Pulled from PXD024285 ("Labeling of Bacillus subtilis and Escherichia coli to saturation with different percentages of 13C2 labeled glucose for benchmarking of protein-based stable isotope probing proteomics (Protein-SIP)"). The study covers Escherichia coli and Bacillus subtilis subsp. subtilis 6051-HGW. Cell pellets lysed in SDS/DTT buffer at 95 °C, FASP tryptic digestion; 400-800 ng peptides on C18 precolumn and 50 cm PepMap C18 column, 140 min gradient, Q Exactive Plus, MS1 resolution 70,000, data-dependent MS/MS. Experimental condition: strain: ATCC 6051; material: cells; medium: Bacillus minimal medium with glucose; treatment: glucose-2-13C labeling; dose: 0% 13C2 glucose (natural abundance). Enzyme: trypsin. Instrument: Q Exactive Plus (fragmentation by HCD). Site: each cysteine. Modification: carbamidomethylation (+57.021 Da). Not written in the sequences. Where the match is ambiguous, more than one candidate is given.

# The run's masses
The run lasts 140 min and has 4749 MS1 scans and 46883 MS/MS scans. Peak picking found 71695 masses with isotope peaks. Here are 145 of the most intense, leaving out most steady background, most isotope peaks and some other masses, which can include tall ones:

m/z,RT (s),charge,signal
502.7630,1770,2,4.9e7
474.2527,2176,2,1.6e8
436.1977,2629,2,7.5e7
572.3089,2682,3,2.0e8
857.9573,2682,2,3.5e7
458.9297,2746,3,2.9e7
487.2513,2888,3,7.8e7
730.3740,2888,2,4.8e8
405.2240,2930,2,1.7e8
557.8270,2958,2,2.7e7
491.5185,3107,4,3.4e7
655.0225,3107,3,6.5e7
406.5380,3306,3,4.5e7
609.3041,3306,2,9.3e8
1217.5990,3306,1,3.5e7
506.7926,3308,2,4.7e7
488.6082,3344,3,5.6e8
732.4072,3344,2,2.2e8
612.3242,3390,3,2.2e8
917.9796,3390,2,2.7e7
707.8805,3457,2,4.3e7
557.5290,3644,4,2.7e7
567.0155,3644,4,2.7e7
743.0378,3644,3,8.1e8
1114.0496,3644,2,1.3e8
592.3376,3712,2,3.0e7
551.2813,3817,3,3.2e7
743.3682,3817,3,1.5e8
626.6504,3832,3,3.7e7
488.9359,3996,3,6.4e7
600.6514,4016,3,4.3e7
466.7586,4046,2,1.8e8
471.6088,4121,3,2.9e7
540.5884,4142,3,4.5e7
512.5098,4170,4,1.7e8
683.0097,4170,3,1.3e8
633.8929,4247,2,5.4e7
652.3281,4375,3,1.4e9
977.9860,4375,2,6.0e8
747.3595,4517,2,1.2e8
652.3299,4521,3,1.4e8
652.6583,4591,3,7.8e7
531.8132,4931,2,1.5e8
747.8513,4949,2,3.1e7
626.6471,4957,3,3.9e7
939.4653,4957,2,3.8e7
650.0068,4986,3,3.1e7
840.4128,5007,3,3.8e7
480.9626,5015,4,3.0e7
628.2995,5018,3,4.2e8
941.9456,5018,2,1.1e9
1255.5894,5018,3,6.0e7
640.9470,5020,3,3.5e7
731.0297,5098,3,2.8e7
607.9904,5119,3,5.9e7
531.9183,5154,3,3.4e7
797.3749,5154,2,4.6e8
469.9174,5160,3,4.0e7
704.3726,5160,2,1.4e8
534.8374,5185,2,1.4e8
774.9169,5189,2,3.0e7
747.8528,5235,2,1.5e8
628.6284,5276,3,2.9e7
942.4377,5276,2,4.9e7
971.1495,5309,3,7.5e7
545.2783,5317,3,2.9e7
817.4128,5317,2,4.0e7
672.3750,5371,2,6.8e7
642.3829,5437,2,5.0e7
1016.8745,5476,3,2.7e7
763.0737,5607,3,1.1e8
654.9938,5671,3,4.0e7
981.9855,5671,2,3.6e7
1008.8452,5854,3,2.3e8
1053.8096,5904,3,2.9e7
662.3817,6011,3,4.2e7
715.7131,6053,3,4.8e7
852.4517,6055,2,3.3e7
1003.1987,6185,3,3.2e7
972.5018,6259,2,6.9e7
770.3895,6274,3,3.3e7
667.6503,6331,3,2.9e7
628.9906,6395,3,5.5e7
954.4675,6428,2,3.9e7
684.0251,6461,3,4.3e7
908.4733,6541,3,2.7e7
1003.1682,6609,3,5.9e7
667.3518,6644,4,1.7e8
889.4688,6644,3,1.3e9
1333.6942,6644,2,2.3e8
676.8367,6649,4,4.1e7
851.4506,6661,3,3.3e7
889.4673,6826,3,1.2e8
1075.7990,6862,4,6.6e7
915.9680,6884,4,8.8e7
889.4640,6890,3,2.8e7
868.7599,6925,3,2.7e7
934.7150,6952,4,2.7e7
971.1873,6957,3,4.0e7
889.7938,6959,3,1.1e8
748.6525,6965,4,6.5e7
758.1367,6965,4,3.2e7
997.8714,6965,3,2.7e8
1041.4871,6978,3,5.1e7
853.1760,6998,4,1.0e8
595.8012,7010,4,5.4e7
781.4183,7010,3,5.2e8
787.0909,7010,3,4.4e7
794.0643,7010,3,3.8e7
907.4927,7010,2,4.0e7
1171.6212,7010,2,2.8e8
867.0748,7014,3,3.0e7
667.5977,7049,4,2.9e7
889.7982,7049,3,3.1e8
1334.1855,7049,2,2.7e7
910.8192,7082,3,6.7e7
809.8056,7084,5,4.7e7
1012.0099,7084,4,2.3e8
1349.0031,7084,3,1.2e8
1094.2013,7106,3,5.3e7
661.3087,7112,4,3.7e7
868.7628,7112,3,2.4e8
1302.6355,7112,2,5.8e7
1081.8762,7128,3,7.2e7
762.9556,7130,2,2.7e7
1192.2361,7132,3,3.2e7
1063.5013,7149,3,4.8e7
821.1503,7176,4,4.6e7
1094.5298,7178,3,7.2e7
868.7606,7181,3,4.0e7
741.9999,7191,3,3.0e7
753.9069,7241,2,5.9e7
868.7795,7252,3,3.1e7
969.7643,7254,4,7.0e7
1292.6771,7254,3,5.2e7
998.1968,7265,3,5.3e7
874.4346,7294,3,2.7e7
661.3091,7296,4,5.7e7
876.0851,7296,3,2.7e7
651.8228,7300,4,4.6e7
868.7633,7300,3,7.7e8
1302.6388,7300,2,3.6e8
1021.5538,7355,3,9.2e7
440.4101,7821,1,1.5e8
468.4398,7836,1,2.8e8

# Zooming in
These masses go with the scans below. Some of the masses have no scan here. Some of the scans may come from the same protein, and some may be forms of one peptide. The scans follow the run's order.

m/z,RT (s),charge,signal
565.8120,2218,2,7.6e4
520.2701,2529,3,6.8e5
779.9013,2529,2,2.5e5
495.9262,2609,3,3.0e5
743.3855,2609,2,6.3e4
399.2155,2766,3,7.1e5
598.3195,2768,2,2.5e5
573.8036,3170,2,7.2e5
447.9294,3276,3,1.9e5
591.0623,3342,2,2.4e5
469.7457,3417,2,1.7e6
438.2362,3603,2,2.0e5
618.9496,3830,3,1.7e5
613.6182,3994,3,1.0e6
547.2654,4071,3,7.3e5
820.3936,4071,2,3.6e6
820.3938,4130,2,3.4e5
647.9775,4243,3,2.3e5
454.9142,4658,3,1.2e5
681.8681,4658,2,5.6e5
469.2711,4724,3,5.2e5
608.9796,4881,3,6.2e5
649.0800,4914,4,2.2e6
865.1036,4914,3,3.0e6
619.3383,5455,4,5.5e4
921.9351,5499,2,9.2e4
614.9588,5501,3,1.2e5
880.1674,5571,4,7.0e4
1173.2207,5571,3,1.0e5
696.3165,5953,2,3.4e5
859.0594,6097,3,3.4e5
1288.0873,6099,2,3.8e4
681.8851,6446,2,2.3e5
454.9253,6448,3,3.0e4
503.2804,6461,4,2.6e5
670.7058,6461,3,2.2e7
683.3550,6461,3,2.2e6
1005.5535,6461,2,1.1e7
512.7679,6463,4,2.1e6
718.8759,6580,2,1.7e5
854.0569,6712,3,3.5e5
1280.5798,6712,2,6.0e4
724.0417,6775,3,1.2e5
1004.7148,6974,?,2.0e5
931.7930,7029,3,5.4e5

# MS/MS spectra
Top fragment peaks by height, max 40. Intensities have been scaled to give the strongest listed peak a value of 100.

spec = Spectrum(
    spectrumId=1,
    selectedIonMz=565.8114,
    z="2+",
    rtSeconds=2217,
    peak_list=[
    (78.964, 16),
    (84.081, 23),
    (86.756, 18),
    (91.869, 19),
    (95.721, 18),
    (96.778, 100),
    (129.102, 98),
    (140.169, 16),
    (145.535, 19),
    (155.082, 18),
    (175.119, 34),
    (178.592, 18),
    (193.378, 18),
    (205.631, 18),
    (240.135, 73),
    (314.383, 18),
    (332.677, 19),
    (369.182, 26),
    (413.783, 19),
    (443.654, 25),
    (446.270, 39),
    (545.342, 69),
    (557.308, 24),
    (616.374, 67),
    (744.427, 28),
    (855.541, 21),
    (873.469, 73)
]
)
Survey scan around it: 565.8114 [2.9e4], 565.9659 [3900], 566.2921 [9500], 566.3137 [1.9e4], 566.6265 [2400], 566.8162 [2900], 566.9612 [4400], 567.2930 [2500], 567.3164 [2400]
Ion assignments: imm(K-NH3) (84.081); y1 (175.119); b2-H2O (240.135); b3-H2O (369.182); y4 (446.270); y5 (545.342); precursor-NH3++ (557.308); y6 (616.374); y7 (744.427); y8 (873.469)
Sequence: EKEQAVSALR
Reliability: 99%
Protein: ATP synthase subunit b (atpF, P37814)

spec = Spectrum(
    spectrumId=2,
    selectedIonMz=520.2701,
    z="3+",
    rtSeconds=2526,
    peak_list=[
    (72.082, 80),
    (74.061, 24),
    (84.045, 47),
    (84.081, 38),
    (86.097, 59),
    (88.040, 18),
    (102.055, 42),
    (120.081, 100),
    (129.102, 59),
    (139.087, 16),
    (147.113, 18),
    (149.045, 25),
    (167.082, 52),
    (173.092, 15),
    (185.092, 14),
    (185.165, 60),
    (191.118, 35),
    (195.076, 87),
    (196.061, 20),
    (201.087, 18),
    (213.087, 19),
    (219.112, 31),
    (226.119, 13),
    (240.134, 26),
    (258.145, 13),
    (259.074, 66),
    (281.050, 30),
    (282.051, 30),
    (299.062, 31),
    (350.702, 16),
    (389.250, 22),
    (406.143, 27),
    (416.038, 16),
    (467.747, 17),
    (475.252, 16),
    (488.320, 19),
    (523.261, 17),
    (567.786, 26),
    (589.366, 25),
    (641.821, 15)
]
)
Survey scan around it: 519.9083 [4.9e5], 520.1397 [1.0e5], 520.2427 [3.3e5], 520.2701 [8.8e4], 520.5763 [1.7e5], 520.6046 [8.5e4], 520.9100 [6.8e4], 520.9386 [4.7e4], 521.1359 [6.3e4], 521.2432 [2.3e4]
Ion assignments: imm(V) (72.082); y1++ (74.061); imm(E-H2O) (84.045); imm(K-NH3) (84.081); imm(L/I) (86.097); imm(D) (88.040); imm(E) (102.055); y1-H2O (129.102); y1 (147.113); a2 (185.165); y2-H2O (258.145); y4 (475.252)
Sequence: VIEKELDEQAQEK
Reliability: 60%
Protein: ATP synthase subunit b (atpF, P37814), if the peptide is right

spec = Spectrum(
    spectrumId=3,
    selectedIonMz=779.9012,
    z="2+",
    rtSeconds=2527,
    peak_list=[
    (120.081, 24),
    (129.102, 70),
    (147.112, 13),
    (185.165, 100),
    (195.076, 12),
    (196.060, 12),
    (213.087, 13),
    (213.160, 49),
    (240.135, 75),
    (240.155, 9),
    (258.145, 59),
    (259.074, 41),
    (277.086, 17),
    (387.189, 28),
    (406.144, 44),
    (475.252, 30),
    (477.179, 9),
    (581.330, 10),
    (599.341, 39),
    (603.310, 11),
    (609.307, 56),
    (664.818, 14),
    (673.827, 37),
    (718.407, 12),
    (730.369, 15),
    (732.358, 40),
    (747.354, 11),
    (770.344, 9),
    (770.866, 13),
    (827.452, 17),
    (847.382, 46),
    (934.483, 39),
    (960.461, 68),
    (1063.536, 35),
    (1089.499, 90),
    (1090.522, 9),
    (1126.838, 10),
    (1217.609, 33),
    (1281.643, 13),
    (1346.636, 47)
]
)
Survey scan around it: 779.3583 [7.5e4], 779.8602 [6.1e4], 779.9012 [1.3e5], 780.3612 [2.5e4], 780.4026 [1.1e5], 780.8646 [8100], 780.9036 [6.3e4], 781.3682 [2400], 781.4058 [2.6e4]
Ion assignments: y1-H2O (129.102); y1 (147.112); a2 (185.165); b2 (213.160); y2-H2O (258.145); y3-NH3 (387.189); y4 (475.252); b5-H2O (581.330); b5 (599.341); y5 (603.310); y10++ (609.307); y11-H2O++ (664.818); y11++ (673.827); y12++ (730.369); y6 (732.358); b7 (827.452); y7 (847.382); y8 (960.461); y9 (1089.499); y10 (1217.609); y11 (1346.636)
Sequence: VIEKELDEQAQEK
Reliability: 99%
Protein: ATP synthase subunit b (atpF, P37814)
Probable second peptide in the scan: EM(+15.99)FAETDETVNKK/2 at m/z 779.36, with b2 (277.086); y6 (718.407); y8 (934.483); y9 (1063.536); y11 (1281.643)

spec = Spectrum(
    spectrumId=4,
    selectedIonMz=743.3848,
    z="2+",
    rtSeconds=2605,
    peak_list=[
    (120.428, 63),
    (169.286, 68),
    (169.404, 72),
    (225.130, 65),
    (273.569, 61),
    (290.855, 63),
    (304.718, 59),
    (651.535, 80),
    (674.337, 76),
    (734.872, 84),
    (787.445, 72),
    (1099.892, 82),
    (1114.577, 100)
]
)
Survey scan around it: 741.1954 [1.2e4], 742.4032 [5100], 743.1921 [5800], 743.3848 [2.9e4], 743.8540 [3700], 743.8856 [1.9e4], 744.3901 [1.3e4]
Ion assignments: y5 (674.337); precursor-NH3++ (734.872); y6 (787.445); y9 (1114.577)
Sequence: NKEAQQLIEEQR
Reliability: 90%
Protein: ATP synthase subunit b (atpF, P37814)

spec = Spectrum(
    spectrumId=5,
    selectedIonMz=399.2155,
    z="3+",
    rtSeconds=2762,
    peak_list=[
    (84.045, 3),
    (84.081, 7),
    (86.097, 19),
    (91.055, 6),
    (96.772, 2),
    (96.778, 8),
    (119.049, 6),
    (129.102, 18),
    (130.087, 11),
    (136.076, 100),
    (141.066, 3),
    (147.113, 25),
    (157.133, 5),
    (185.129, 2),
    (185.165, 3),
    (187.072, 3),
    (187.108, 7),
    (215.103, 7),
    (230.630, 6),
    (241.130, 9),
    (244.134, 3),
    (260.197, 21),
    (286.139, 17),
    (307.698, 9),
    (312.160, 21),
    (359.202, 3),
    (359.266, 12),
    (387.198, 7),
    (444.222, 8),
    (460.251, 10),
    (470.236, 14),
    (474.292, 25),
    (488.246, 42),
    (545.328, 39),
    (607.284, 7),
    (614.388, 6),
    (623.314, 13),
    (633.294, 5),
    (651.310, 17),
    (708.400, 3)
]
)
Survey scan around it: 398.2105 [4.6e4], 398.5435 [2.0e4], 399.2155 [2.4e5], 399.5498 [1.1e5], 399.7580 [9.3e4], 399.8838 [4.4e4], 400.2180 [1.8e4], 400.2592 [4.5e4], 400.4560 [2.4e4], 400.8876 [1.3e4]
Ion assignments: imm(E-H2O) (84.045); imm(K-NH3) (84.081); imm(L/I) (86.097); y1-H2O (129.102); y1-NH3 (130.087); imm(Y) (136.076); y1 (147.113); int(AD) (187.072); int(DV-CO) (187.108); int(DV) (215.103); b2-NH3 (241.130); y2 (260.197); int(ADV) (286.139); a3 (359.202); y3 (359.266); b3 (387.198); a4 (460.251); b4-H2O (470.236); y4 (474.292); b4 (488.246); y5 (545.328); a5 (623.314); b5-H2O (633.294); b5 (651.310)
Sequence: TRETYADVIK
Reliability: 99%
Protein: Phosphoglycerate kinase (pgk, P40924)

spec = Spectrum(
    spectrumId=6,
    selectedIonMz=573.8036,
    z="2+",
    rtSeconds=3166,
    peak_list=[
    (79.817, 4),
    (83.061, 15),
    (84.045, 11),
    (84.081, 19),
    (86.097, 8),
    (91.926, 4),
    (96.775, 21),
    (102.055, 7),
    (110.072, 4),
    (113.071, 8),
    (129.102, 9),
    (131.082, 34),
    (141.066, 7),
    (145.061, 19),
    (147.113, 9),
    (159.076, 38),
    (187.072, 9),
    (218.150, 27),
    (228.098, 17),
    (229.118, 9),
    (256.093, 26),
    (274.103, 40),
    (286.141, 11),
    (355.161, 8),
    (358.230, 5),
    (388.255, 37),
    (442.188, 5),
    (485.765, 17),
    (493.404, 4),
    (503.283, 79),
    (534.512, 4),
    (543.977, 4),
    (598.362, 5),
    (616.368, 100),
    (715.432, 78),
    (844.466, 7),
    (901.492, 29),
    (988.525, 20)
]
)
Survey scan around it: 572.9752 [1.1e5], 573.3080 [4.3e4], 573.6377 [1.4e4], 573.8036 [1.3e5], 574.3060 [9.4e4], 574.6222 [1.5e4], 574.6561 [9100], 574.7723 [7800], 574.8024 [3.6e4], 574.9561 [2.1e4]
Ion assignments: imm(K-NH3) (84.081); imm(L/I) (86.097); y1-H2O (129.102); y1 (147.113); y2 (218.150); b2 (229.118); int(DAV) (286.141); y4 (388.255); y5 (503.283)
Sequence: LDKDTADAVAK
Reliability: 99%
Protein: Membrane-anchored protein (ydbH, A0A0H3JJ80, Escherichia coli)

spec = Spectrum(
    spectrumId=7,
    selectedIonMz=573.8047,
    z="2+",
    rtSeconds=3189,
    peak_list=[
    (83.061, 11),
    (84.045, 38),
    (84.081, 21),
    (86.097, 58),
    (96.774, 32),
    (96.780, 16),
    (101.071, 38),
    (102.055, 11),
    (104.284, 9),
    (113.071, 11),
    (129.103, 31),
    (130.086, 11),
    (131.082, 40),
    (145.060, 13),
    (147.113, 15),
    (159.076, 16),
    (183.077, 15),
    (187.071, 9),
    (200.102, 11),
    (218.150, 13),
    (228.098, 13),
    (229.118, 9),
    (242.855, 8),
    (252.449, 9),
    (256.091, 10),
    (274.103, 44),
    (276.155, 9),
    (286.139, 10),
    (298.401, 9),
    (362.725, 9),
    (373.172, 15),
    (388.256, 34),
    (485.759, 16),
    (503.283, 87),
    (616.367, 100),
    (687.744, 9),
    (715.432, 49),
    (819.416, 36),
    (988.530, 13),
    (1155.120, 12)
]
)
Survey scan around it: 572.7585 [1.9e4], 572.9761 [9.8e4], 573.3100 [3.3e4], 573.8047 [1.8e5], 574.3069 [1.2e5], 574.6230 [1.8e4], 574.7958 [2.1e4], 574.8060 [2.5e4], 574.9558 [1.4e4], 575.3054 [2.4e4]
The same precursor as scan 6 and at about the same time. Shared peaks include that scan's b2, y1, y2, y4 and y5.
Ion assignments: imm(K-NH3) (84.081); imm(L/I) (86.097); y1-H2O (129.103); y1-NH3 (130.086); y1 (147.113); y2 (218.150); b2 (229.118); int(DAV) (286.139); y4 (388.256); y5 (503.283)
Sequence: LDKDTADAVAK
Reliability: 98%
Protein: Membrane-anchored protein (ydbH, A0A0H3JJ80, Escherichia coli)

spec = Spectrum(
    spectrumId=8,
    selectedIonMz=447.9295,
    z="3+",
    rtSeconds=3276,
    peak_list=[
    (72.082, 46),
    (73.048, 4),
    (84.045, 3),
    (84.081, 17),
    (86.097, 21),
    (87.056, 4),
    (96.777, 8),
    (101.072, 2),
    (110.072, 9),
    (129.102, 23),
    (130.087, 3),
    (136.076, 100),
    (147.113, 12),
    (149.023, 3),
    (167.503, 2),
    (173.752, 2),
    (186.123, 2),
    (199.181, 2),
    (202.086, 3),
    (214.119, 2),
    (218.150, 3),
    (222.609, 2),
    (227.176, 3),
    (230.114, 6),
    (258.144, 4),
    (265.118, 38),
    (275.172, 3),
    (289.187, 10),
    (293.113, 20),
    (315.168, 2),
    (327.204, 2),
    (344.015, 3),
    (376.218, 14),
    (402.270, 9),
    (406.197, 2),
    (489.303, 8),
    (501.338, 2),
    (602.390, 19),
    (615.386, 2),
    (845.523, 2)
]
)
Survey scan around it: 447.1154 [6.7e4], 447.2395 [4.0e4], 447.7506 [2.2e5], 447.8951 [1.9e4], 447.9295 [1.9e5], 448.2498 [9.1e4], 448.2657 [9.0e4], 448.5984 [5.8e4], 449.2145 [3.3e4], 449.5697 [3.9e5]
Ion assignments: imm(V) (72.082); imm(E-H2O) (84.045); imm(K-NH3) (84.081); imm(L/I) (86.097); imm(N) (87.056); y1-H2O (129.102); y1-NH3 (130.087); y1 (147.113); y2 (218.150); y3 (289.187); int(NVL) (327.204); y4 (402.270); y5 (501.338); y6 (615.386)
Sequence: VKEVDGVNVLAAK
Reliability: 99%
Protein: Alanine--tRNA ligase (alaS, O34526)
Probable second peptide in the scan: YELLTQK/2 at m/z 447.75, with y2 (275.172); b2 (293.113); y3 (376.218); b3 (406.197); y4 (489.303); y5 (602.390)

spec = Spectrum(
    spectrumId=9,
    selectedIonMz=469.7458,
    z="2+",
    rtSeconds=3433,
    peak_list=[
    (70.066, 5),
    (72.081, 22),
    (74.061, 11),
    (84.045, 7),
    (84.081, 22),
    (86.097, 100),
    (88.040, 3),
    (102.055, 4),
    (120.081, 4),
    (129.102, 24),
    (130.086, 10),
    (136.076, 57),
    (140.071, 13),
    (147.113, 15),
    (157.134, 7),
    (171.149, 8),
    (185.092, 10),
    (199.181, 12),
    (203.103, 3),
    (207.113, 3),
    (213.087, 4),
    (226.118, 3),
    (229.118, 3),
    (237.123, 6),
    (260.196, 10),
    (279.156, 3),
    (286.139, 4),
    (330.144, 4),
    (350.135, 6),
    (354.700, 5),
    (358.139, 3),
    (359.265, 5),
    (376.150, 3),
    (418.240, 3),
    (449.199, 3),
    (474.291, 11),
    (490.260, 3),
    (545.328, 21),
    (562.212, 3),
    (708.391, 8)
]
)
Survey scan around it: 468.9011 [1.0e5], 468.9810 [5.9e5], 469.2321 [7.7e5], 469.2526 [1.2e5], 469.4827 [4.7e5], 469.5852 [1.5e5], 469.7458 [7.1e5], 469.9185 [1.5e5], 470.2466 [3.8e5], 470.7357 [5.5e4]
Relative to scan 5, the neutral mass is about 257.15 Da lighter. Recurring here: that scan's y1, y2, y3, y4 and y5.
Ion assignments: imm(V) (72.081); imm(T) (74.061); imm(E-H2O) (84.045); imm(K-NH3) (84.081); imm(L/I) (86.097); imm(D) (88.040); a1 (102.055); y1-H2O (129.102); y1-NH3 (130.086); imm(Y) (136.076); y1 (147.113); a2 (203.103); b2-H2O (213.087); y2 (260.196); int(ADV) (286.139); int(YAD) (350.135); y6++ (354.700); y3 (359.265); b3-H2O (376.150); int(YADV) (449.199); y4 (474.291); y5 (545.328); b5-H2O (562.212); y6 (708.391)
Sequence: ETYADVIK
Reliability: 99%
Protein: Phosphoglycerate kinase (pgk, P40924)

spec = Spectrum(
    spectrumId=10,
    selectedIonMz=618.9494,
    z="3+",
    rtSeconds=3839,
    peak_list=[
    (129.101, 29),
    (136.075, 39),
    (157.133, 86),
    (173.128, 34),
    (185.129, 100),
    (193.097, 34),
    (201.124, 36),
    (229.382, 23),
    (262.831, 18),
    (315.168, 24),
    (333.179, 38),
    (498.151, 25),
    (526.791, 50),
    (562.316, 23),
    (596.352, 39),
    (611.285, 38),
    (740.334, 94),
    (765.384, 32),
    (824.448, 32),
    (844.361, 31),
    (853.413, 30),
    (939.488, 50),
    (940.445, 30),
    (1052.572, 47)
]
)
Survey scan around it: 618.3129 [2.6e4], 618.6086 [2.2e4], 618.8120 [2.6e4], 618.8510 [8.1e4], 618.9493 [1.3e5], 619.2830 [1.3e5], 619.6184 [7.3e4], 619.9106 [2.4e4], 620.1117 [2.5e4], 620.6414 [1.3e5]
Ion assignments: y1-H2O (129.101); y3-H2O (315.168); y3 (333.179); y5 (611.285); y6 (740.334); b9 (844.361); y7 (853.413); y8 (940.445)
Sequence: M(+15.99)SHISTGGGASLEFMEGK
Reliability: 90%
Protein: Phosphoglycerate kinase (pgk, P40924)

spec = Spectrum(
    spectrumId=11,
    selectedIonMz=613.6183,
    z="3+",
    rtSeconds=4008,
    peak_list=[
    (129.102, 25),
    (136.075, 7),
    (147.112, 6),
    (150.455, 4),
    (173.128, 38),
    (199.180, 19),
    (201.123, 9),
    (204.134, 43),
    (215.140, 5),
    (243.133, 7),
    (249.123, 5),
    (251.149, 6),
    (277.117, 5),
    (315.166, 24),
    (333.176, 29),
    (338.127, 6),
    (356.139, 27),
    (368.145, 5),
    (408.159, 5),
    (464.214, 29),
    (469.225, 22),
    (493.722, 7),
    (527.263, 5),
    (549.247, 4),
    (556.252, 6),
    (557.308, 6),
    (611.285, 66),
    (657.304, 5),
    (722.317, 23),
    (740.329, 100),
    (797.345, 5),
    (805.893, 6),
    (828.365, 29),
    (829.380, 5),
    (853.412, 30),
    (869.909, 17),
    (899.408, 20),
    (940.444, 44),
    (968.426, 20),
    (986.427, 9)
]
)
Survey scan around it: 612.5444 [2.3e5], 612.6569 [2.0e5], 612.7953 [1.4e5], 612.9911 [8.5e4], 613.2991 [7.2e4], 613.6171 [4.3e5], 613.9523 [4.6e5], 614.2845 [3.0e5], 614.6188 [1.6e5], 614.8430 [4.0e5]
Compared with scan 10, the neutral mass is about 15.99 Da lighter. The peaks in common include that scan's y3, y5, y6, y7 and y8. Shifted by that mass: that scan's b9 to 828.365.
Ion assignments: y1-H2O (129.102); y1 (147.112); int(IS-CO) (173.128); int(IS) (201.123); y2 (204.134); int(LE-CO) (215.140); int(LE) (243.133); int(EF-CO) (249.123); int(HI) (251.149); int(EF) (277.117); y3-H2O (315.166); y3 (333.176); b3-H2O (338.127); b3 (356.139); int(EFM) (408.159); y4 (464.214); b4 (469.225); b11++ (493.722); b5 (556.252); y5 (611.285); b6 (657.304); y6-H2O (722.317); y6 (740.329); b9 (828.365); y7 (853.412); b10 (899.408); y8 (940.444); b11-H2O (968.426); b11 (986.427)
Sequence: MSHISTGGGASLEFMEGK
Reliability: 99%
Protein: Phosphoglycerate kinase (pgk, P40924)

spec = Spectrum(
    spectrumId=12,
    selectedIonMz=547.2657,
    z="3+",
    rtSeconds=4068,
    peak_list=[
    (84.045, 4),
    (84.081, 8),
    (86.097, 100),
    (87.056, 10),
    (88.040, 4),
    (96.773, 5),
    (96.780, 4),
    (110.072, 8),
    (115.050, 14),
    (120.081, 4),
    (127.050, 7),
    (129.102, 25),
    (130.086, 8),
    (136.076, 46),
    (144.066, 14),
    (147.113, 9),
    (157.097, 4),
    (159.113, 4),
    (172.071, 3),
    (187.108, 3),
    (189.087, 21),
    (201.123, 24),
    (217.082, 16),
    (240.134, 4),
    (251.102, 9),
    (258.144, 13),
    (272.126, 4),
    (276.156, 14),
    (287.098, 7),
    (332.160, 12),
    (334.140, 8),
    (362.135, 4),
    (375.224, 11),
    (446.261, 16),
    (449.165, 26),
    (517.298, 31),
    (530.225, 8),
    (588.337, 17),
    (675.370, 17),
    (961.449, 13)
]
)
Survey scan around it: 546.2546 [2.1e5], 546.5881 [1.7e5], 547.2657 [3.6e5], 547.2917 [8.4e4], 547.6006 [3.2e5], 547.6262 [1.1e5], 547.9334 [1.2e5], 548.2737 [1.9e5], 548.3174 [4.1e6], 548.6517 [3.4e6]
Ion assignments: imm(E-H2O) (84.045); imm(K-NH3) (84.081); imm(L/I) (86.097); int(GG-CO) (87.056); a1 (88.040); int(GG) (115.050); y1-H2O (129.102); y1-NH3 (130.086); imm(Y) (136.076); y1 (147.113); int(SV-CO) (159.113); int(GGG) (172.071); int(SV) (187.108); a2 (189.087); b2 (217.082); int(YS) (251.102); y2-H2O (258.144); y2 (276.156); int(GGGD) (287.098); b3-H2O (362.135); y3 (375.224); y4 (446.261); b4-H2O (449.165); y5 (517.298); y6 (588.337); y7 (675.370); y11 (961.449)
Sequence: DTYSVIGGGDSAAAVEK
Reliability: 99%
Protein: Phosphoglycerate kinase (pgk, P40924)

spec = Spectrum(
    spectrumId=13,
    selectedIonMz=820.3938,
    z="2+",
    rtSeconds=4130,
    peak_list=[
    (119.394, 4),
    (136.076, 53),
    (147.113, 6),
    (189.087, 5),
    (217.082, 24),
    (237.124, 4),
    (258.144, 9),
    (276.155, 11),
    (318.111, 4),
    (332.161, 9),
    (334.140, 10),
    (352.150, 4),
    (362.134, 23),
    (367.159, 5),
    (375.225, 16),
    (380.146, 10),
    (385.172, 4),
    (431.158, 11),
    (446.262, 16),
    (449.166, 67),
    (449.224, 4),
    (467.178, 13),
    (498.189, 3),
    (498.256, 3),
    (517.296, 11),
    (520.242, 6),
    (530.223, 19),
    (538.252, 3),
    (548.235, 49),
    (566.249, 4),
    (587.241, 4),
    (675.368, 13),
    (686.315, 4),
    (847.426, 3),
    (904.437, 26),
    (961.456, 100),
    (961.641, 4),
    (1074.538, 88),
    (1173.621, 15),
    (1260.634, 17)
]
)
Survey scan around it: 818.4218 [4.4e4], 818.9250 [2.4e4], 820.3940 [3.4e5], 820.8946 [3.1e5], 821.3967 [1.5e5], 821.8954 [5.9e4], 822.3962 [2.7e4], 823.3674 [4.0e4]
Same neutral mass as scan 12, at another charge. The peaks in common include that scan's b2, y1, y2, y3, y4, y5, y7 and y11.
Ion assignments: imm(Y) (136.076); y1 (147.113); a2 (189.087); b2 (217.082); y2-H2O (258.144); y2 (276.155); a3 (352.150); b3-H2O (362.134); y3 (375.225); b3 (380.146); y4 (446.262); b4-H2O (449.166); b4 (467.178); y5 (517.296); a5 (538.252); b5-H2O (548.235); b5 (566.249); y7 (675.368); y9 (847.426); y10 (904.437); y11 (961.456); y12 (1074.538); y13 (1173.621); y14 (1260.634)
Sequence: DTYSVIGGGDSAAAVEK
Reliability: 99%
Protein: Phosphoglycerate kinase (pgk, P40924)

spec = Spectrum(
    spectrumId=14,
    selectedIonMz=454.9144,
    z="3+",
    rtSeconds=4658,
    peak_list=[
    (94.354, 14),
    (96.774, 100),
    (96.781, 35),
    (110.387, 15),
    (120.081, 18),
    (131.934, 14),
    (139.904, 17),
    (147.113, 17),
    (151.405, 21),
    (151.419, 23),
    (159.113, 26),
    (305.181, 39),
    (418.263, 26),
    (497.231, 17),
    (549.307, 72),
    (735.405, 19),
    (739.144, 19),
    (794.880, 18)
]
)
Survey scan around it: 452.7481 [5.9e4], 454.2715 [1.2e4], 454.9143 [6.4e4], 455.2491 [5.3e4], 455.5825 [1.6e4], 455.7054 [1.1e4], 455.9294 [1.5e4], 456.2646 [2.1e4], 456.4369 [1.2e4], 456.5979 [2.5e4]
Ion assignments: y1 (147.113); y3 (305.181); y4 (418.263); b5-H2O (497.231); y5 (549.307); y7 (735.405)
Sequence: EQVASLSVMIASK
Reliability: 90%
Protein: ATP synthase subunit b (atpF, P37814)

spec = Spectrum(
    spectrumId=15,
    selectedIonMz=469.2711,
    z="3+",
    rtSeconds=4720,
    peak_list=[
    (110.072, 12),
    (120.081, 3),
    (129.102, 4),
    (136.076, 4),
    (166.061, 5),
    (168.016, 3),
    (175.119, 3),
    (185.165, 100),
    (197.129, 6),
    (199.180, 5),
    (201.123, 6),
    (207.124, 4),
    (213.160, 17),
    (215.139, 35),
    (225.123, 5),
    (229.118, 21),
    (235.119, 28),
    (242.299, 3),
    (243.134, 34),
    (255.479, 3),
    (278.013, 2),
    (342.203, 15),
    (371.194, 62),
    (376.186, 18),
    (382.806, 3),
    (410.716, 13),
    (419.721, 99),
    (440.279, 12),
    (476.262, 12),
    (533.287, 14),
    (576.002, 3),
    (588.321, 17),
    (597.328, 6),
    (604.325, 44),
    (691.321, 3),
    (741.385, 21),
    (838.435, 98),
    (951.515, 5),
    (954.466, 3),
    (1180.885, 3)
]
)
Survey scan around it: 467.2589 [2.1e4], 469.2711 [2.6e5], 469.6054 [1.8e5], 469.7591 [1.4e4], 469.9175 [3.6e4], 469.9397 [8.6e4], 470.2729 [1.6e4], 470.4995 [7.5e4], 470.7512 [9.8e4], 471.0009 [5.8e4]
Ion assignments: imm(H) (110.072); y1 (175.119); a2 (185.165); int(VE-CO) (201.123); int(PH-CO) (207.124); b2 (213.160); int(EL-CO) (215.139); int(EL-H2O) (225.123); int(VE) (229.118); int(PH) (235.119); int(EL) (243.134); b3 (342.203); y6++ (371.194); y7++ (419.721); y8++ (476.262); y4 (533.287); y10-H2O++ (588.321); y10++ (597.328); y5 (604.325); y6 (741.385); y7 (838.435); y8 (951.515)
Sequence: LVELLPHAMNLR
Reliability: 99%
Protein: Putative carbonic anhydrase YtiB (ytiB, O34872)

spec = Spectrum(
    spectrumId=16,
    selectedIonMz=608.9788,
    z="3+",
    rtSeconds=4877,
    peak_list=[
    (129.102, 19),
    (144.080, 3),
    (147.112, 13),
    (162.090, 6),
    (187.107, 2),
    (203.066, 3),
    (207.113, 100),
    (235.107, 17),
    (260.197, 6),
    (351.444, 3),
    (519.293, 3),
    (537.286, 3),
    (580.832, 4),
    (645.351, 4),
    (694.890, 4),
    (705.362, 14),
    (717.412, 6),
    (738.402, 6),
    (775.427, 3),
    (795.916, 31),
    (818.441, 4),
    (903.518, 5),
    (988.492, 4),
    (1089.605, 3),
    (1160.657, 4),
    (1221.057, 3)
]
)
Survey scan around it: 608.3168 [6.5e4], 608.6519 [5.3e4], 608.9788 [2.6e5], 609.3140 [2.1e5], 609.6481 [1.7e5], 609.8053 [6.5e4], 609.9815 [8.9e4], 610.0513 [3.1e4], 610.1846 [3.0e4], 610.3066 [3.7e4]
Ion assignments: y1-H2O (129.102); y1 (147.112); int(SV) (187.107); int(DS) (203.066); a2 (207.113); b2 (235.107); y2 (260.197); y11++ (580.832); y12++ (645.351); y13++ (694.890); y14++ (738.402); y7 (775.427); y15++ (795.916); y8 (903.518); y10 (1089.605); y11 (1160.657)
Sequence: SFDSVEASVKDSVDVIK
Reliability: 99%
Protein: Putative carbonic anhydrase YtiB (ytiB, O34872)

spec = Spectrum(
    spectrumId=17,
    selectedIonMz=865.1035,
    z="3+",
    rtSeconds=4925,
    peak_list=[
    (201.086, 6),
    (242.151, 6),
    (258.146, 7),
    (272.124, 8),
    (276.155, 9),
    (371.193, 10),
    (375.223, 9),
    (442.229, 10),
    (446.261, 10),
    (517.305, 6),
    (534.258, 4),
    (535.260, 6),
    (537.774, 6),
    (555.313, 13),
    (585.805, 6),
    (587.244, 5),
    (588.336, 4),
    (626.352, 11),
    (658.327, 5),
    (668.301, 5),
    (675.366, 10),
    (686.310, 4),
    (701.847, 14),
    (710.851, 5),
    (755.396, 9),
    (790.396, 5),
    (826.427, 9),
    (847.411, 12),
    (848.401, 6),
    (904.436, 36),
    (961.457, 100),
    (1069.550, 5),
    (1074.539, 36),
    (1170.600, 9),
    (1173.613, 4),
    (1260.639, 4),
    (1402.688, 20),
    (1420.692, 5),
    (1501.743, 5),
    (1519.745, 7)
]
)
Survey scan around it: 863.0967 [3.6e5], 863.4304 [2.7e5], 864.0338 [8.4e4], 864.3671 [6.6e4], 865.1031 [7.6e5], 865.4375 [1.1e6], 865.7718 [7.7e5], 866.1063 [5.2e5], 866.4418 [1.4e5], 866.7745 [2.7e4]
Relative to scan 12, the neutral mass is about 953.51 Da heavier. Recurring here: that scan's y2, y3, y4, y5, y6, y7 and y11. Moved by the same mass: that scan's b2 to 1170.600 (b12 here).
Ion assignments: int(AE) (201.086); b3 (242.151); y2-H2O (258.146); int(AEA) (272.124); y2 (276.155); b4 (371.193); y3 (375.223); b5 (442.229); y4 (446.261); y5 (517.305); y12++ (537.774); b6 (555.313); b12++ (585.805); y6 (588.336); b7 (626.352); b13-H2O++ (658.327); y7 (675.366); b14-H2O++ (701.847); b14++ (710.851); b8 (755.396); y8 (790.396); b9 (826.427); y9 (847.411); y10 (904.436); y11 (961.457); b11 (1069.550); y12 (1074.539); b12 (1170.600); y13 (1173.613); y14 (1260.639); b14-H2O (1402.688); b14 (1420.692); b15-H2O (1501.743); b15 (1519.745)
Sequence: AVAEALAEAKDTYSVIGGGDSAAAVEK
Reliability: 99%
Protein: Phosphoglycerate kinase (pgk, P40924)

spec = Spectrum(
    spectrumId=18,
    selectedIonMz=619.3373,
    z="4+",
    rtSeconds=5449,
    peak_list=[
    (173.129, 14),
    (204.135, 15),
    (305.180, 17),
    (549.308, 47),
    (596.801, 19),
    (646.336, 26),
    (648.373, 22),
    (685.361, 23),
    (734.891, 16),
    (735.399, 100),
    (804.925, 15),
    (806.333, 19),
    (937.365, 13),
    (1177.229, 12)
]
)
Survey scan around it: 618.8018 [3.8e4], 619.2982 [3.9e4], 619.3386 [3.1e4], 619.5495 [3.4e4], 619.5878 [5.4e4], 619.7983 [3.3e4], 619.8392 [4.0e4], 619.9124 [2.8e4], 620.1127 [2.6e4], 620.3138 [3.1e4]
Against scan 14, the neutral mass is about 1111.60 Da heavier. Recurring here: scan 14's y3, y5 and y7.
Ion assignments: y3 (305.180); y5 (549.308); y6 (648.373); b6 (685.361); b13++ (734.891); y7 (735.399); b15-H2O++ (804.925)
Sequence: EKEQAVSALREQVASLSVMIASK
Reliability: 90%
Protein: ATP synthase subunit b (atpF, P37814)

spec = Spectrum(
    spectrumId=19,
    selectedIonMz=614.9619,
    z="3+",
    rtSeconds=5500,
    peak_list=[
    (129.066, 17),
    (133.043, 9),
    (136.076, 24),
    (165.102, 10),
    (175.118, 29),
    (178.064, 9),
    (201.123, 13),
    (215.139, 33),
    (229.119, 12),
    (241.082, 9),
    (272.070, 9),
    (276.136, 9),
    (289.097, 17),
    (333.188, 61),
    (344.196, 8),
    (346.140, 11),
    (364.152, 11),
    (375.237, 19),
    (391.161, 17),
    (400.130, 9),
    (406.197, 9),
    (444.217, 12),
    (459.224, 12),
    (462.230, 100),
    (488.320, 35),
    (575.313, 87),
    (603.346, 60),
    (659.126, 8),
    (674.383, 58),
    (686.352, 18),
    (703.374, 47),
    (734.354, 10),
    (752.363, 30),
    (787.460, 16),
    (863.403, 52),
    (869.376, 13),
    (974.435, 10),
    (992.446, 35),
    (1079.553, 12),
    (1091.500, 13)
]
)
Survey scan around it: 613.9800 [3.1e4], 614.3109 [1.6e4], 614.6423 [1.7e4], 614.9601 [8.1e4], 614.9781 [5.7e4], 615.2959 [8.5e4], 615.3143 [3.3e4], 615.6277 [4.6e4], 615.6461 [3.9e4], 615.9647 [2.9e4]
Ion assignments: imm(C(cam)) (133.043); y1 (175.118); int(VE-CO) (201.123); int(TL) (215.139); int(VE) (229.119); b2 (276.136); int(CQ) (289.097); y3 (333.188); int(DFT-H2O) (346.140); int(DFT) (364.152); b3 (391.161); y4-H2O (444.217); y4 (462.230); y5 (575.313); y6-NH3 (686.352); y6 (703.374); b6-H2O (734.354); b6 (752.363); y7 (863.403); y8-H2O (974.435); y8 (992.446)
Sequence: FQDFTLVECQLETGR
Reliability: 99%
Protein: Uncharacterized RNA pseudouridine synthase YlyB (ylyB, Q45480)

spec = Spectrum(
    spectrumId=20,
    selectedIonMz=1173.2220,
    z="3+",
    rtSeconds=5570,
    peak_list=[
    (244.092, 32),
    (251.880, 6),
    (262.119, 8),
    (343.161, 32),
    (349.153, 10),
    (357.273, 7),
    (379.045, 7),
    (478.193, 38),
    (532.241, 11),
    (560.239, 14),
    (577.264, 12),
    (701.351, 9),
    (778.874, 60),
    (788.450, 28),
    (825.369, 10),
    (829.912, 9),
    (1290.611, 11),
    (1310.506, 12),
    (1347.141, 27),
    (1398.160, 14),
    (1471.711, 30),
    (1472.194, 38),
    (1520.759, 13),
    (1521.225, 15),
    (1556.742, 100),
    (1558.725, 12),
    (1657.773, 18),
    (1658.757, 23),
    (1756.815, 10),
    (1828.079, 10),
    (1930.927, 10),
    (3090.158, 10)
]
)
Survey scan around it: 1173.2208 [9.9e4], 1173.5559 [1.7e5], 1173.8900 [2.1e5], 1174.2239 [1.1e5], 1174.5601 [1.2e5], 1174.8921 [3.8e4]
Ion assignments: int(NE) (244.092); int(FN) (262.119); int(NEV) (343.161); b3 (349.153); b4 (478.193); b5-NH3 (560.239); b5 (577.264); y14++ (778.874); y7 (788.450); b7 (825.369); y26++ (1347.141); y29++ (1520.759); y14 (1556.742); y15 (1657.773); y18 (1930.927)
Sequence: SFNEVFTGGTGVLDYSSVTPPENESDGIDEVKK
Reliability: 90%
Protein: Motility protein B (motB, P28612)

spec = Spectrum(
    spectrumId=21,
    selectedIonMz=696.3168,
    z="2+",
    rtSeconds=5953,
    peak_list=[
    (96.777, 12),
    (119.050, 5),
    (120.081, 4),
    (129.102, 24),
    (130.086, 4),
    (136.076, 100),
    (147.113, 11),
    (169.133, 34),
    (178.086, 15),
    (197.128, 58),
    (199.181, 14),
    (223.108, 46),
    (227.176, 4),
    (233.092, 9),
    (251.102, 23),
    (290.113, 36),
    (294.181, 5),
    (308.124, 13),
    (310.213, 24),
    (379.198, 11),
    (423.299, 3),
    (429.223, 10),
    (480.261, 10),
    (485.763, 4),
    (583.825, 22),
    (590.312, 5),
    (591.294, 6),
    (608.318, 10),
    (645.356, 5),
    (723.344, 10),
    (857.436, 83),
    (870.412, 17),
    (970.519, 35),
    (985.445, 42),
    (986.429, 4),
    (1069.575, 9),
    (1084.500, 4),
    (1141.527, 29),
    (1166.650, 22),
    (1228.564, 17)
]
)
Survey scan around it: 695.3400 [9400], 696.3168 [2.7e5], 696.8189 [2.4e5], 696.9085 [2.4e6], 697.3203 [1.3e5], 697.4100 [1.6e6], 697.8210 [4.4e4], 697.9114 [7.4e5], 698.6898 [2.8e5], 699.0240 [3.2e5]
Ion assignments: imm(F) (120.081); y1-H2O (129.102); y1-NH3 (130.086); imm(Y) (136.076); y1 (147.113); a2 (223.108); b2-H2O (233.092); b2 (251.102); b3-H2O (290.113); y2 (294.181); b3 (308.124); y3 (480.261); y4-H2O (590.312); y4-NH3 (591.294); y4 (608.318); y5 (723.344); y6 (870.412); y7 (985.445); y8 (1084.500); y9 (1141.527); y10 (1228.564)
Sequence: YSGVDFDQWFK
Reliability: 99%
Protein: Putative carbonic anhydrase YtiB (ytiB, O34872)

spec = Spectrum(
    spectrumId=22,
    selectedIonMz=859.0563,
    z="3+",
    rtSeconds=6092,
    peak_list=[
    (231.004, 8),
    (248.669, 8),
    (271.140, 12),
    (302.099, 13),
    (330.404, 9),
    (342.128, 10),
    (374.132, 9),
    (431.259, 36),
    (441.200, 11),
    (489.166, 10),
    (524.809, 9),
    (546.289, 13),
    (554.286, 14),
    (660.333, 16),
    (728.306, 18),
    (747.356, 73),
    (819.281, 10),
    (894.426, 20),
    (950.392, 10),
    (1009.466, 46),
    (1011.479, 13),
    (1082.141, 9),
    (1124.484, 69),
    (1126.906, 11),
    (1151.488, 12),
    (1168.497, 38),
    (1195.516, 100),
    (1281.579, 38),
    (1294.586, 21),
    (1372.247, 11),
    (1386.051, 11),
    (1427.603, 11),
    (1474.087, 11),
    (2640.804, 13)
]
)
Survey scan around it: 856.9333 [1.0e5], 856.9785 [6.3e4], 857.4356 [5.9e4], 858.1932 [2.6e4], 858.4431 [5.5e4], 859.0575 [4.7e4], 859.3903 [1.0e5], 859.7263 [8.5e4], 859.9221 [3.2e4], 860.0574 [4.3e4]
Ion assignments: b3 (271.140); int(ADD) (302.099); int(PED) (342.128); y4 (431.259); int(PEDV) (441.200); int(M(+15.99)PED) (489.166); y5 (546.289); y6 (660.333); b6 (728.306); y7 (747.356); y8 (894.426); y9 (1009.466); y10 (1124.484); b10-NH3 (1151.488); b10 (1168.497); y11 (1195.516); b11 (1281.579); y12 (1294.586)
Sequence: GVNFYM(+15.99)PEDVLVADDFSNDANVK
Reliability: 99%
Protein: Phosphoglycerate kinase (pgk, P40924)

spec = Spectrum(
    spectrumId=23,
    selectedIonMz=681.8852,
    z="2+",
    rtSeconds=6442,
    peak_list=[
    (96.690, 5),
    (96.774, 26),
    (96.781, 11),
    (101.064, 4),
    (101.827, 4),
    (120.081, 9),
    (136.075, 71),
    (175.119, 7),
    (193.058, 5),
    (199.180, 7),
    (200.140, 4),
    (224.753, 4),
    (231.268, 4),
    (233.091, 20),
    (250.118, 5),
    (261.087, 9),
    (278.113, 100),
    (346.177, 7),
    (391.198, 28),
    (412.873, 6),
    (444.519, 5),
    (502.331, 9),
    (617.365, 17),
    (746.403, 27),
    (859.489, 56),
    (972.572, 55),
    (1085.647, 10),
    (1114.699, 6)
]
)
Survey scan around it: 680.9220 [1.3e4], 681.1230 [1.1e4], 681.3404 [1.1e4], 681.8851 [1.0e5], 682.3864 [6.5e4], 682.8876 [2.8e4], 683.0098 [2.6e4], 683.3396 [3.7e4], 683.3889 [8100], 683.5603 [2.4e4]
Ion assignments: imm(Y) (136.075); y1 (175.119); a2 (250.118); b2-NH3 (261.087); b2 (278.113); b3 (391.198); y4 (502.331); b5 (617.365); b6 (746.403); y7 (859.489); y8 (972.572); y9 (1085.647)
Sequence: YNILLEDLLTR
Reliability: 99%
Protein: Putative peptidyl-prolyl cis-trans isomerase YacD (yacD, P37566)

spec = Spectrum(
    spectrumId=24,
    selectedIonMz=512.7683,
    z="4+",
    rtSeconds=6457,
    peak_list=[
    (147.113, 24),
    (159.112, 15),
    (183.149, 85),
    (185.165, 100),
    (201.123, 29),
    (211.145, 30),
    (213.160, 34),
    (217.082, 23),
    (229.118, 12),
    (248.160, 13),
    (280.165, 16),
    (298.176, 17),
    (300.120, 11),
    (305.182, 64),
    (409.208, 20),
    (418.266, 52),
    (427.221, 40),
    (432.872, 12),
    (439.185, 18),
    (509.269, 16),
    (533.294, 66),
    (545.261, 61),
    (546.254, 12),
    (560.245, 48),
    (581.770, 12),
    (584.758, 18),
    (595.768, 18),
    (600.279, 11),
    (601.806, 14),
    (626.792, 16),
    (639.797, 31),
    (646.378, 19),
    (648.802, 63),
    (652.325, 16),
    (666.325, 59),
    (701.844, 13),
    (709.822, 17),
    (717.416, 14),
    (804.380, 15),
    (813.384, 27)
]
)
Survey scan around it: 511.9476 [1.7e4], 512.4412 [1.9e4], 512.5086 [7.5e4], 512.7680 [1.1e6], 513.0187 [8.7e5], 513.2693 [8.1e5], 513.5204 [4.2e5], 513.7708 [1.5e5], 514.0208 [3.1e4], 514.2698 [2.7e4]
Ion assignments: y1 (147.113); int(PI-CO) (183.149); a2 (185.165); y4-NH3++ (201.123); int(PI) (211.145); b2 (213.160); int(SE) (217.082); int(ID) (229.118); y2 (248.160); int(PIS-H2O) (280.165); int(PIS) (298.176); y3 (305.182); y4 (418.266); int(PISE) (427.221); y5 (533.294); y11++ (600.279); y12-H2O++ (639.797); y6 (646.378); y12++ (648.802); y7 (717.416); y15-H2O++ (804.380); y15++ (813.384)
Sequence: IVPISEIPSDLEAIDIGTK plus a calcium ion in place of two protons (+37.947 Da), site not determined
Reliability: 90%
Protein: Phosphoglycerate kinase (pgk, P40924)

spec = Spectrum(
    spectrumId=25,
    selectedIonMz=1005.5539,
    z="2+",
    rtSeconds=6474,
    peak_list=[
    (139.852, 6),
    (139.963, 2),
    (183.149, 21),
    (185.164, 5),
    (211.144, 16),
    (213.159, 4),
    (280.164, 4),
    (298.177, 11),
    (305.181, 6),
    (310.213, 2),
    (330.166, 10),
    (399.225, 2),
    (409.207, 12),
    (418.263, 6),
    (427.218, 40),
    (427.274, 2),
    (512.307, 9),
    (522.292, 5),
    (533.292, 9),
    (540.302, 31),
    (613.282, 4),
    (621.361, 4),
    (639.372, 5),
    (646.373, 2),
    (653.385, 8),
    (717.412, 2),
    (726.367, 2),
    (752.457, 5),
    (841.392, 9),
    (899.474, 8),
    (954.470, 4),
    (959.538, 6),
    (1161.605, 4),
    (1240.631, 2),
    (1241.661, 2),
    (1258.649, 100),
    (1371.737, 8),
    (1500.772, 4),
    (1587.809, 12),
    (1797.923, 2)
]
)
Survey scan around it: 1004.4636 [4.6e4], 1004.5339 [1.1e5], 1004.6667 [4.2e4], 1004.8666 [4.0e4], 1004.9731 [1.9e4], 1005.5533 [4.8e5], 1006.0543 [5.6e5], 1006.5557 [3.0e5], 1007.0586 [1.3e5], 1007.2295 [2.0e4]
Against scan 24, the neutral mass is about 37.95 Da lighter. Recurring here: scan 24's b2, y3, y4, y5, y6 and y7.
Ion assignments: int(PI-CO) (183.149); a2 (185.164); int(PI) (211.144); b2 (213.159); int(PIS-H2O) (280.164); int(PIS) (298.177); y3 (305.181); b3 (310.213); int(ISE) (330.166); int(IDIG) (399.225); y4 (418.263); int(PISE) (427.218); y5 (533.292); int(PISEI) (540.302); int(PSDLEA) (613.282); b6-H2O (621.361); b6 (639.372); y6 (646.373); y7 (717.412); b7 (752.457); y17++ (899.474); y9 (959.538); y11 (1161.605); y12-H2O (1240.631); y12 (1258.649); y13 (1371.737); y14 (1500.772); y15 (1587.809); y17 (1797.923)
Sequence: IVPISEIPSDLEAIDIGTK
Reliability: 99%
Protein: Phosphoglycerate kinase (pgk, P40924)

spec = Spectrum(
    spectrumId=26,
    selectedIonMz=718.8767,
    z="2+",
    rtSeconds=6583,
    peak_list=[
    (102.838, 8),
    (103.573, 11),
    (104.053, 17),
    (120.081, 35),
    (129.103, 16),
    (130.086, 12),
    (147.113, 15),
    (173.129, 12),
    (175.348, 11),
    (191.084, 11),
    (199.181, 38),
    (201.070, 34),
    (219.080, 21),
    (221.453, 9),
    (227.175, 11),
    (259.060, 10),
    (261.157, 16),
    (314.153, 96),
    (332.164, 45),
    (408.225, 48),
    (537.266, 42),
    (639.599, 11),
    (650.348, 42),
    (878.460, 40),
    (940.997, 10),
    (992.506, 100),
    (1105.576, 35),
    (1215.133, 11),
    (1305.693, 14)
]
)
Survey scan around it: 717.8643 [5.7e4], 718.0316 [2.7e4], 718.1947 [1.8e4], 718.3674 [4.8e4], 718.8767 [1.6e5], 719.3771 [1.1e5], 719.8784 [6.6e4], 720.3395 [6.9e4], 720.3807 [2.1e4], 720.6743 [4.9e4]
Ion assignments: imm(M) (104.053); imm(F) (120.081); y1-H2O (129.103); y1-NH3 (130.086); y1 (147.113); a2 (191.084); int(LL-CO) (199.181); b2-H2O (201.070); b2 (219.080); int(LL) (227.175); y2 (261.157); b3-H2O (314.153); b3 (332.164); y3 (408.225); y4 (537.266); y5 (650.348); y7 (878.460); y8 (992.506); y9 (1105.576); y11 (1305.693)
Sequence: MSLLNDILEFNK
Reliability: 99%
Protein: Putative carbonic anhydrase YtiB (ytiB, O34872)

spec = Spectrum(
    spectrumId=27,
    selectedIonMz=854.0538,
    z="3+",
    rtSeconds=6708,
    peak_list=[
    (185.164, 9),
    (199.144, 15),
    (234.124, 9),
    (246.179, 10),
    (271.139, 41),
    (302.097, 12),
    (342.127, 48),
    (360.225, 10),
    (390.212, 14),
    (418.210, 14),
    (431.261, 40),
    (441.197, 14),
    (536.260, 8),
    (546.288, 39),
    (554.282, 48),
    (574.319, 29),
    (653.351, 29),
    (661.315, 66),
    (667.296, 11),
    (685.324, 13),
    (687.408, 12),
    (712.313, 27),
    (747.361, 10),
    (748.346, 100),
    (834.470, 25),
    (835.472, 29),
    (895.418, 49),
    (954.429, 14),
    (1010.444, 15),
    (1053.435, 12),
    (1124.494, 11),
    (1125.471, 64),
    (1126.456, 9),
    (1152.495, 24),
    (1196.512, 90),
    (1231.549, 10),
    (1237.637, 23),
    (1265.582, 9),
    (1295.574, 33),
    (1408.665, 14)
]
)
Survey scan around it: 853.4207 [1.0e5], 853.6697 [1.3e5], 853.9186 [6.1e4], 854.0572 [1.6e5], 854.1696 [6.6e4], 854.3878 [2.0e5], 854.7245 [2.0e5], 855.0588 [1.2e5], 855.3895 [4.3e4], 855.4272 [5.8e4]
Against scan 22, the neutral mass is about 15.01 Da lighter. Shared peaks include scan 22's b3, y4 and y5.
Ion assignments: y2 (246.179); b3 (271.139); int(ADD) (302.097); int(PED) (342.127); y3 (360.225); a4 (390.212); b4 (418.210); y4 (431.261); int(PEDV) (441.197); y5 (546.288); int(PEDVL) (554.282); int(PEDVLV) (653.351); y6 (661.315); b6 (712.313); y7 (748.346); y8 (895.418); y9 (1010.444); b9 (1053.435); y10 (1125.471); b10 (1152.495); y11 (1196.512); b11 (1265.582); y12 (1295.574); y13 (1408.665)
Sequence: GVNFYMPEDVLVADDFSN(+0.98)DANVK
Reliability: 99%
Protein: Phosphoglycerate kinase (pgk, P40924)

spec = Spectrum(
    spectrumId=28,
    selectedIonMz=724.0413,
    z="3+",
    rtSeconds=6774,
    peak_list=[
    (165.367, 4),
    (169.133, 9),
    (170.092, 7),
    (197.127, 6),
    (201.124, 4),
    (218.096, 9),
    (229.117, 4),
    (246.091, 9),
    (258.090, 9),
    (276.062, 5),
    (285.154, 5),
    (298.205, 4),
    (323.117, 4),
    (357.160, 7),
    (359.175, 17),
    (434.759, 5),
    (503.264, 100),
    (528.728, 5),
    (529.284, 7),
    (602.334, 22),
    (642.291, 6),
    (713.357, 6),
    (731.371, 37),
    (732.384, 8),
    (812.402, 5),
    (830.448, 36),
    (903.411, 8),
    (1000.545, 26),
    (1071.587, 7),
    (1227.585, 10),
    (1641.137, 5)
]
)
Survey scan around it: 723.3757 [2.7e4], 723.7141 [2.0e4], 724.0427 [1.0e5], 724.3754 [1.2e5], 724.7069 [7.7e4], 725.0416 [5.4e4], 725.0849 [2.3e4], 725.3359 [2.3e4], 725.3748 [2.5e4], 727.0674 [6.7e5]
Ion assignments: int(PV-CO) (169.133); int(PV) (197.127); int(VE-CO) (201.124); a2 (218.096); int(VE) (229.117); b2 (246.091); int(PC) (258.090); int(VPC) (357.160); b3 (359.175); y4 (503.264); b5 (529.284); y5 (602.334); y6-H2O (713.357); y6 (731.371); y7 (830.448); b8 (903.411); y9 (1000.545); y10 (1071.587); b12 (1227.585)
Sequence: NMLGLVCDPVAGLVEVPCVK
Reliability: 99%
Protein: Probable L-serine dehydratase, alpha chain (sdaAA, O34607)

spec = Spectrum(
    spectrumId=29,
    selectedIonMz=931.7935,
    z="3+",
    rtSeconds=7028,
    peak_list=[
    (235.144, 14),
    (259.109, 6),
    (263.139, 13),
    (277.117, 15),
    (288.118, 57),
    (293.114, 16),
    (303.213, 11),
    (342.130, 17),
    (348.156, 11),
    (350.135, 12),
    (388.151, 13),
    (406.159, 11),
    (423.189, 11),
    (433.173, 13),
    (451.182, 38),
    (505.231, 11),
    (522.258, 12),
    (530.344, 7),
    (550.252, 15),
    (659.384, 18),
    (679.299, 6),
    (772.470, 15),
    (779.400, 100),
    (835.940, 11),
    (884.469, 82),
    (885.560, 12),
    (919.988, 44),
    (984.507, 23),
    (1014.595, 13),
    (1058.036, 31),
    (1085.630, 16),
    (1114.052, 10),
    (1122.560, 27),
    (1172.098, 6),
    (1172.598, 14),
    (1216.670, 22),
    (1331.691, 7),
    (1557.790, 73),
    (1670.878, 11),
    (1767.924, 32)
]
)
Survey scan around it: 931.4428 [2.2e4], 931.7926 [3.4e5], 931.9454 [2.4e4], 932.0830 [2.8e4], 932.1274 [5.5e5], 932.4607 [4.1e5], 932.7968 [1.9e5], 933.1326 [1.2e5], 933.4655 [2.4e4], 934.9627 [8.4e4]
Ion assignments: int(YV-CO) (235.144); int(EF-H2O) (259.109); int(YV) (263.139); int(EF) (277.117); b3 (288.118); int(EY) (293.114); y2 (303.213); int(PED) (342.130); int(FEA) (348.156); int(GEY) (350.135); int(EFE-H2O) (388.151); int(EFE) (406.159); a4 (423.189); b4-H2O (433.173); b4 (451.182); int(VEFE) (505.231); a5 (522.258); y4 (530.344); b5 (550.252); y5 (659.384); b6 (679.299); y6 (772.470); y13++ (779.400); y14++ (835.940); y15++ (884.469); y7 (885.560); y16++ (919.988); y17++ (984.507); y8 (1014.595); y18++ (1058.036); y9 (1085.630); y19-NH3++ (1114.052); y19++ (1122.560); y20++ (1172.098); y20++ isotope (1172.598); y10 (1216.670); y11 (1331.691); y13 (1557.790); y14 (1670.878); y15 (1767.924)
Sequence: TGEYVEFEAPLPEDMAELIENLRK
Reliability: 99%
Protein: Uncharacterized RNA pseudouridine synthase YlyB (ylyB, Q45480)

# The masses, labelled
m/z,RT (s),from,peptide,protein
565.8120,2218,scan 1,EKEQAVSALR,atpF
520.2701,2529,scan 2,VIEKELDEQAQEK (uncertain),"atpF, if the peptide is right"
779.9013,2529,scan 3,VIEKELDEQAQEK,atpF
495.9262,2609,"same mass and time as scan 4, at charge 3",NKEAQQLIEEQR,atpF
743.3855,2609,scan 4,NKEAQQLIEEQR,atpF
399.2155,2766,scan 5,TRETYADVIK,pgk
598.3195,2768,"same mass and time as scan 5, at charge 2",TRETYADVIK,pgk
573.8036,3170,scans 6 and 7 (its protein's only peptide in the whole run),LDKDTADAVAK,ydbH (rests on one peptide)
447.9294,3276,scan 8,VKEVDGVNVLAAK,alaS
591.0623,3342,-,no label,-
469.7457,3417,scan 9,ETYADVIK,pgk
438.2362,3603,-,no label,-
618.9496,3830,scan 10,M(+15.99)SHISTGGGASLEFMEGK,pgk
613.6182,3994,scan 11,MSHISTGGGASLEFMEGK,pgk
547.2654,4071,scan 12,DTYSVIGGGDSAAAVEK,pgk
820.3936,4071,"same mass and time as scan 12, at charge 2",DTYSVIGGGDSAAAVEK,pgk
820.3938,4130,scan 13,DTYSVIGGGDSAAAVEK,pgk
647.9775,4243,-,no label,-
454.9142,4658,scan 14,EQVASLSVMIASK,atpF
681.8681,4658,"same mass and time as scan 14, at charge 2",EQVASLSVMIASK,atpF
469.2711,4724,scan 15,LVELLPHAMNLR,ytiB
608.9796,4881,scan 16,SFDSVEASVKDSVDVIK,ytiB
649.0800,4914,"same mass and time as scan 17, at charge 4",AVAEALAEAKDTYSVIGGGDSAAAVEK,pgk
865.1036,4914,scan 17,AVAEALAEAKDTYSVIGGGDSAAAVEK,pgk
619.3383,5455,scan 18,EKEQAVSALREQVASLSVMIASK,atpF
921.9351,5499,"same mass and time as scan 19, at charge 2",FQDFTLVECQLETGR,ylyB
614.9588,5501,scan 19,FQDFTLVECQLETGR,ylyB
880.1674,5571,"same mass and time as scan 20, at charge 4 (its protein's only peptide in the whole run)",SFNEVFTGGTGVLDYSSVTPPENESDGIDEVKK,motB (rests on one peptide)
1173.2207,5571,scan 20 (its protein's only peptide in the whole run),SFNEVFTGGTGVLDYSSVTPPENESDGIDEVKK,motB (rests on one peptide)
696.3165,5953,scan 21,YSGVDFDQWFK,ytiB
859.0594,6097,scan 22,GVNFYM(+15.99)PEDVLVADDFSNDANVK,pgk
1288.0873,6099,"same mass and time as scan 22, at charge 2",GVNFYM(+15.99)PEDVLVADDFSNDANVK,pgk
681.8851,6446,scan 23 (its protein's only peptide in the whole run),YNILLEDLLTR,yacD (rests on one peptide)
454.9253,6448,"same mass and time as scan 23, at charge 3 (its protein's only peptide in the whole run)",YNILLEDLLTR,yacD (rests on one peptide)
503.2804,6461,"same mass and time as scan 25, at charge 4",IVPISEIPSDLEAIDIGTK,pgk
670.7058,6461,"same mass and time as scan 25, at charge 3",IVPISEIPSDLEAIDIGTK,pgk
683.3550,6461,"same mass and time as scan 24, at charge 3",IVPISEIPSDLEAIDIGTK + a calcium ion in place of two protons (+37.947 Da) (site open),pgk
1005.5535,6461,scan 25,IVPISEIPSDLEAIDIGTK,pgk
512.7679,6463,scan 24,"IVPISEIPSDLEAIDIGTK plus a calcium ion in place of two protons (+37.947 Da), site not determined",pgk
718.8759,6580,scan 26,MSLLNDILEFNK,ytiB
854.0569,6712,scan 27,GVNFYMPEDVLVADDFSN(+0.98)DANVK,pgk
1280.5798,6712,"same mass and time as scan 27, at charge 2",GVNFYMPEDVLVADDFSN(+0.98)DANVK,pgk
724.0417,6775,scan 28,NMLGLVCDPVAGLVEVPCVK,sdaAA
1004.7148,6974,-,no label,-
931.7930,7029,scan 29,TGEYVEFEAPLPEDMAELIENLRK,ylyB

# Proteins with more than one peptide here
- Scans 1, 3, 4, 14 and 18: 5 peptides of ATP synthase subunit b (atpF, P37814). These scans cover residues 61-72 and 122-157 of its 170 residues. Scan 2 may belong here too.
- Scans 5, 9, 10, 11, 12, 13, 17, 22, 24, 25 and 27: 7 peptides of Phosphoglycerate kinase (pgk, P40924). These scans cover residues 257-308, 333-359 and 366-383 of its 394 residues.
- Scans 15, 16, 21 and 26: 4 peptides of Putative carbonic anhydrase YtiB (ytiB, O34872). These scans cover residues 1-12, 43-54 and 128-155 of its 187 residues.
- Scans 19 and 29: 2 peptides of Uncharacterized RNA pseudouridine synthase YlyB (ylyB, Q45480). These scans cover residues 218-232 and 278-301 of its 303 residues.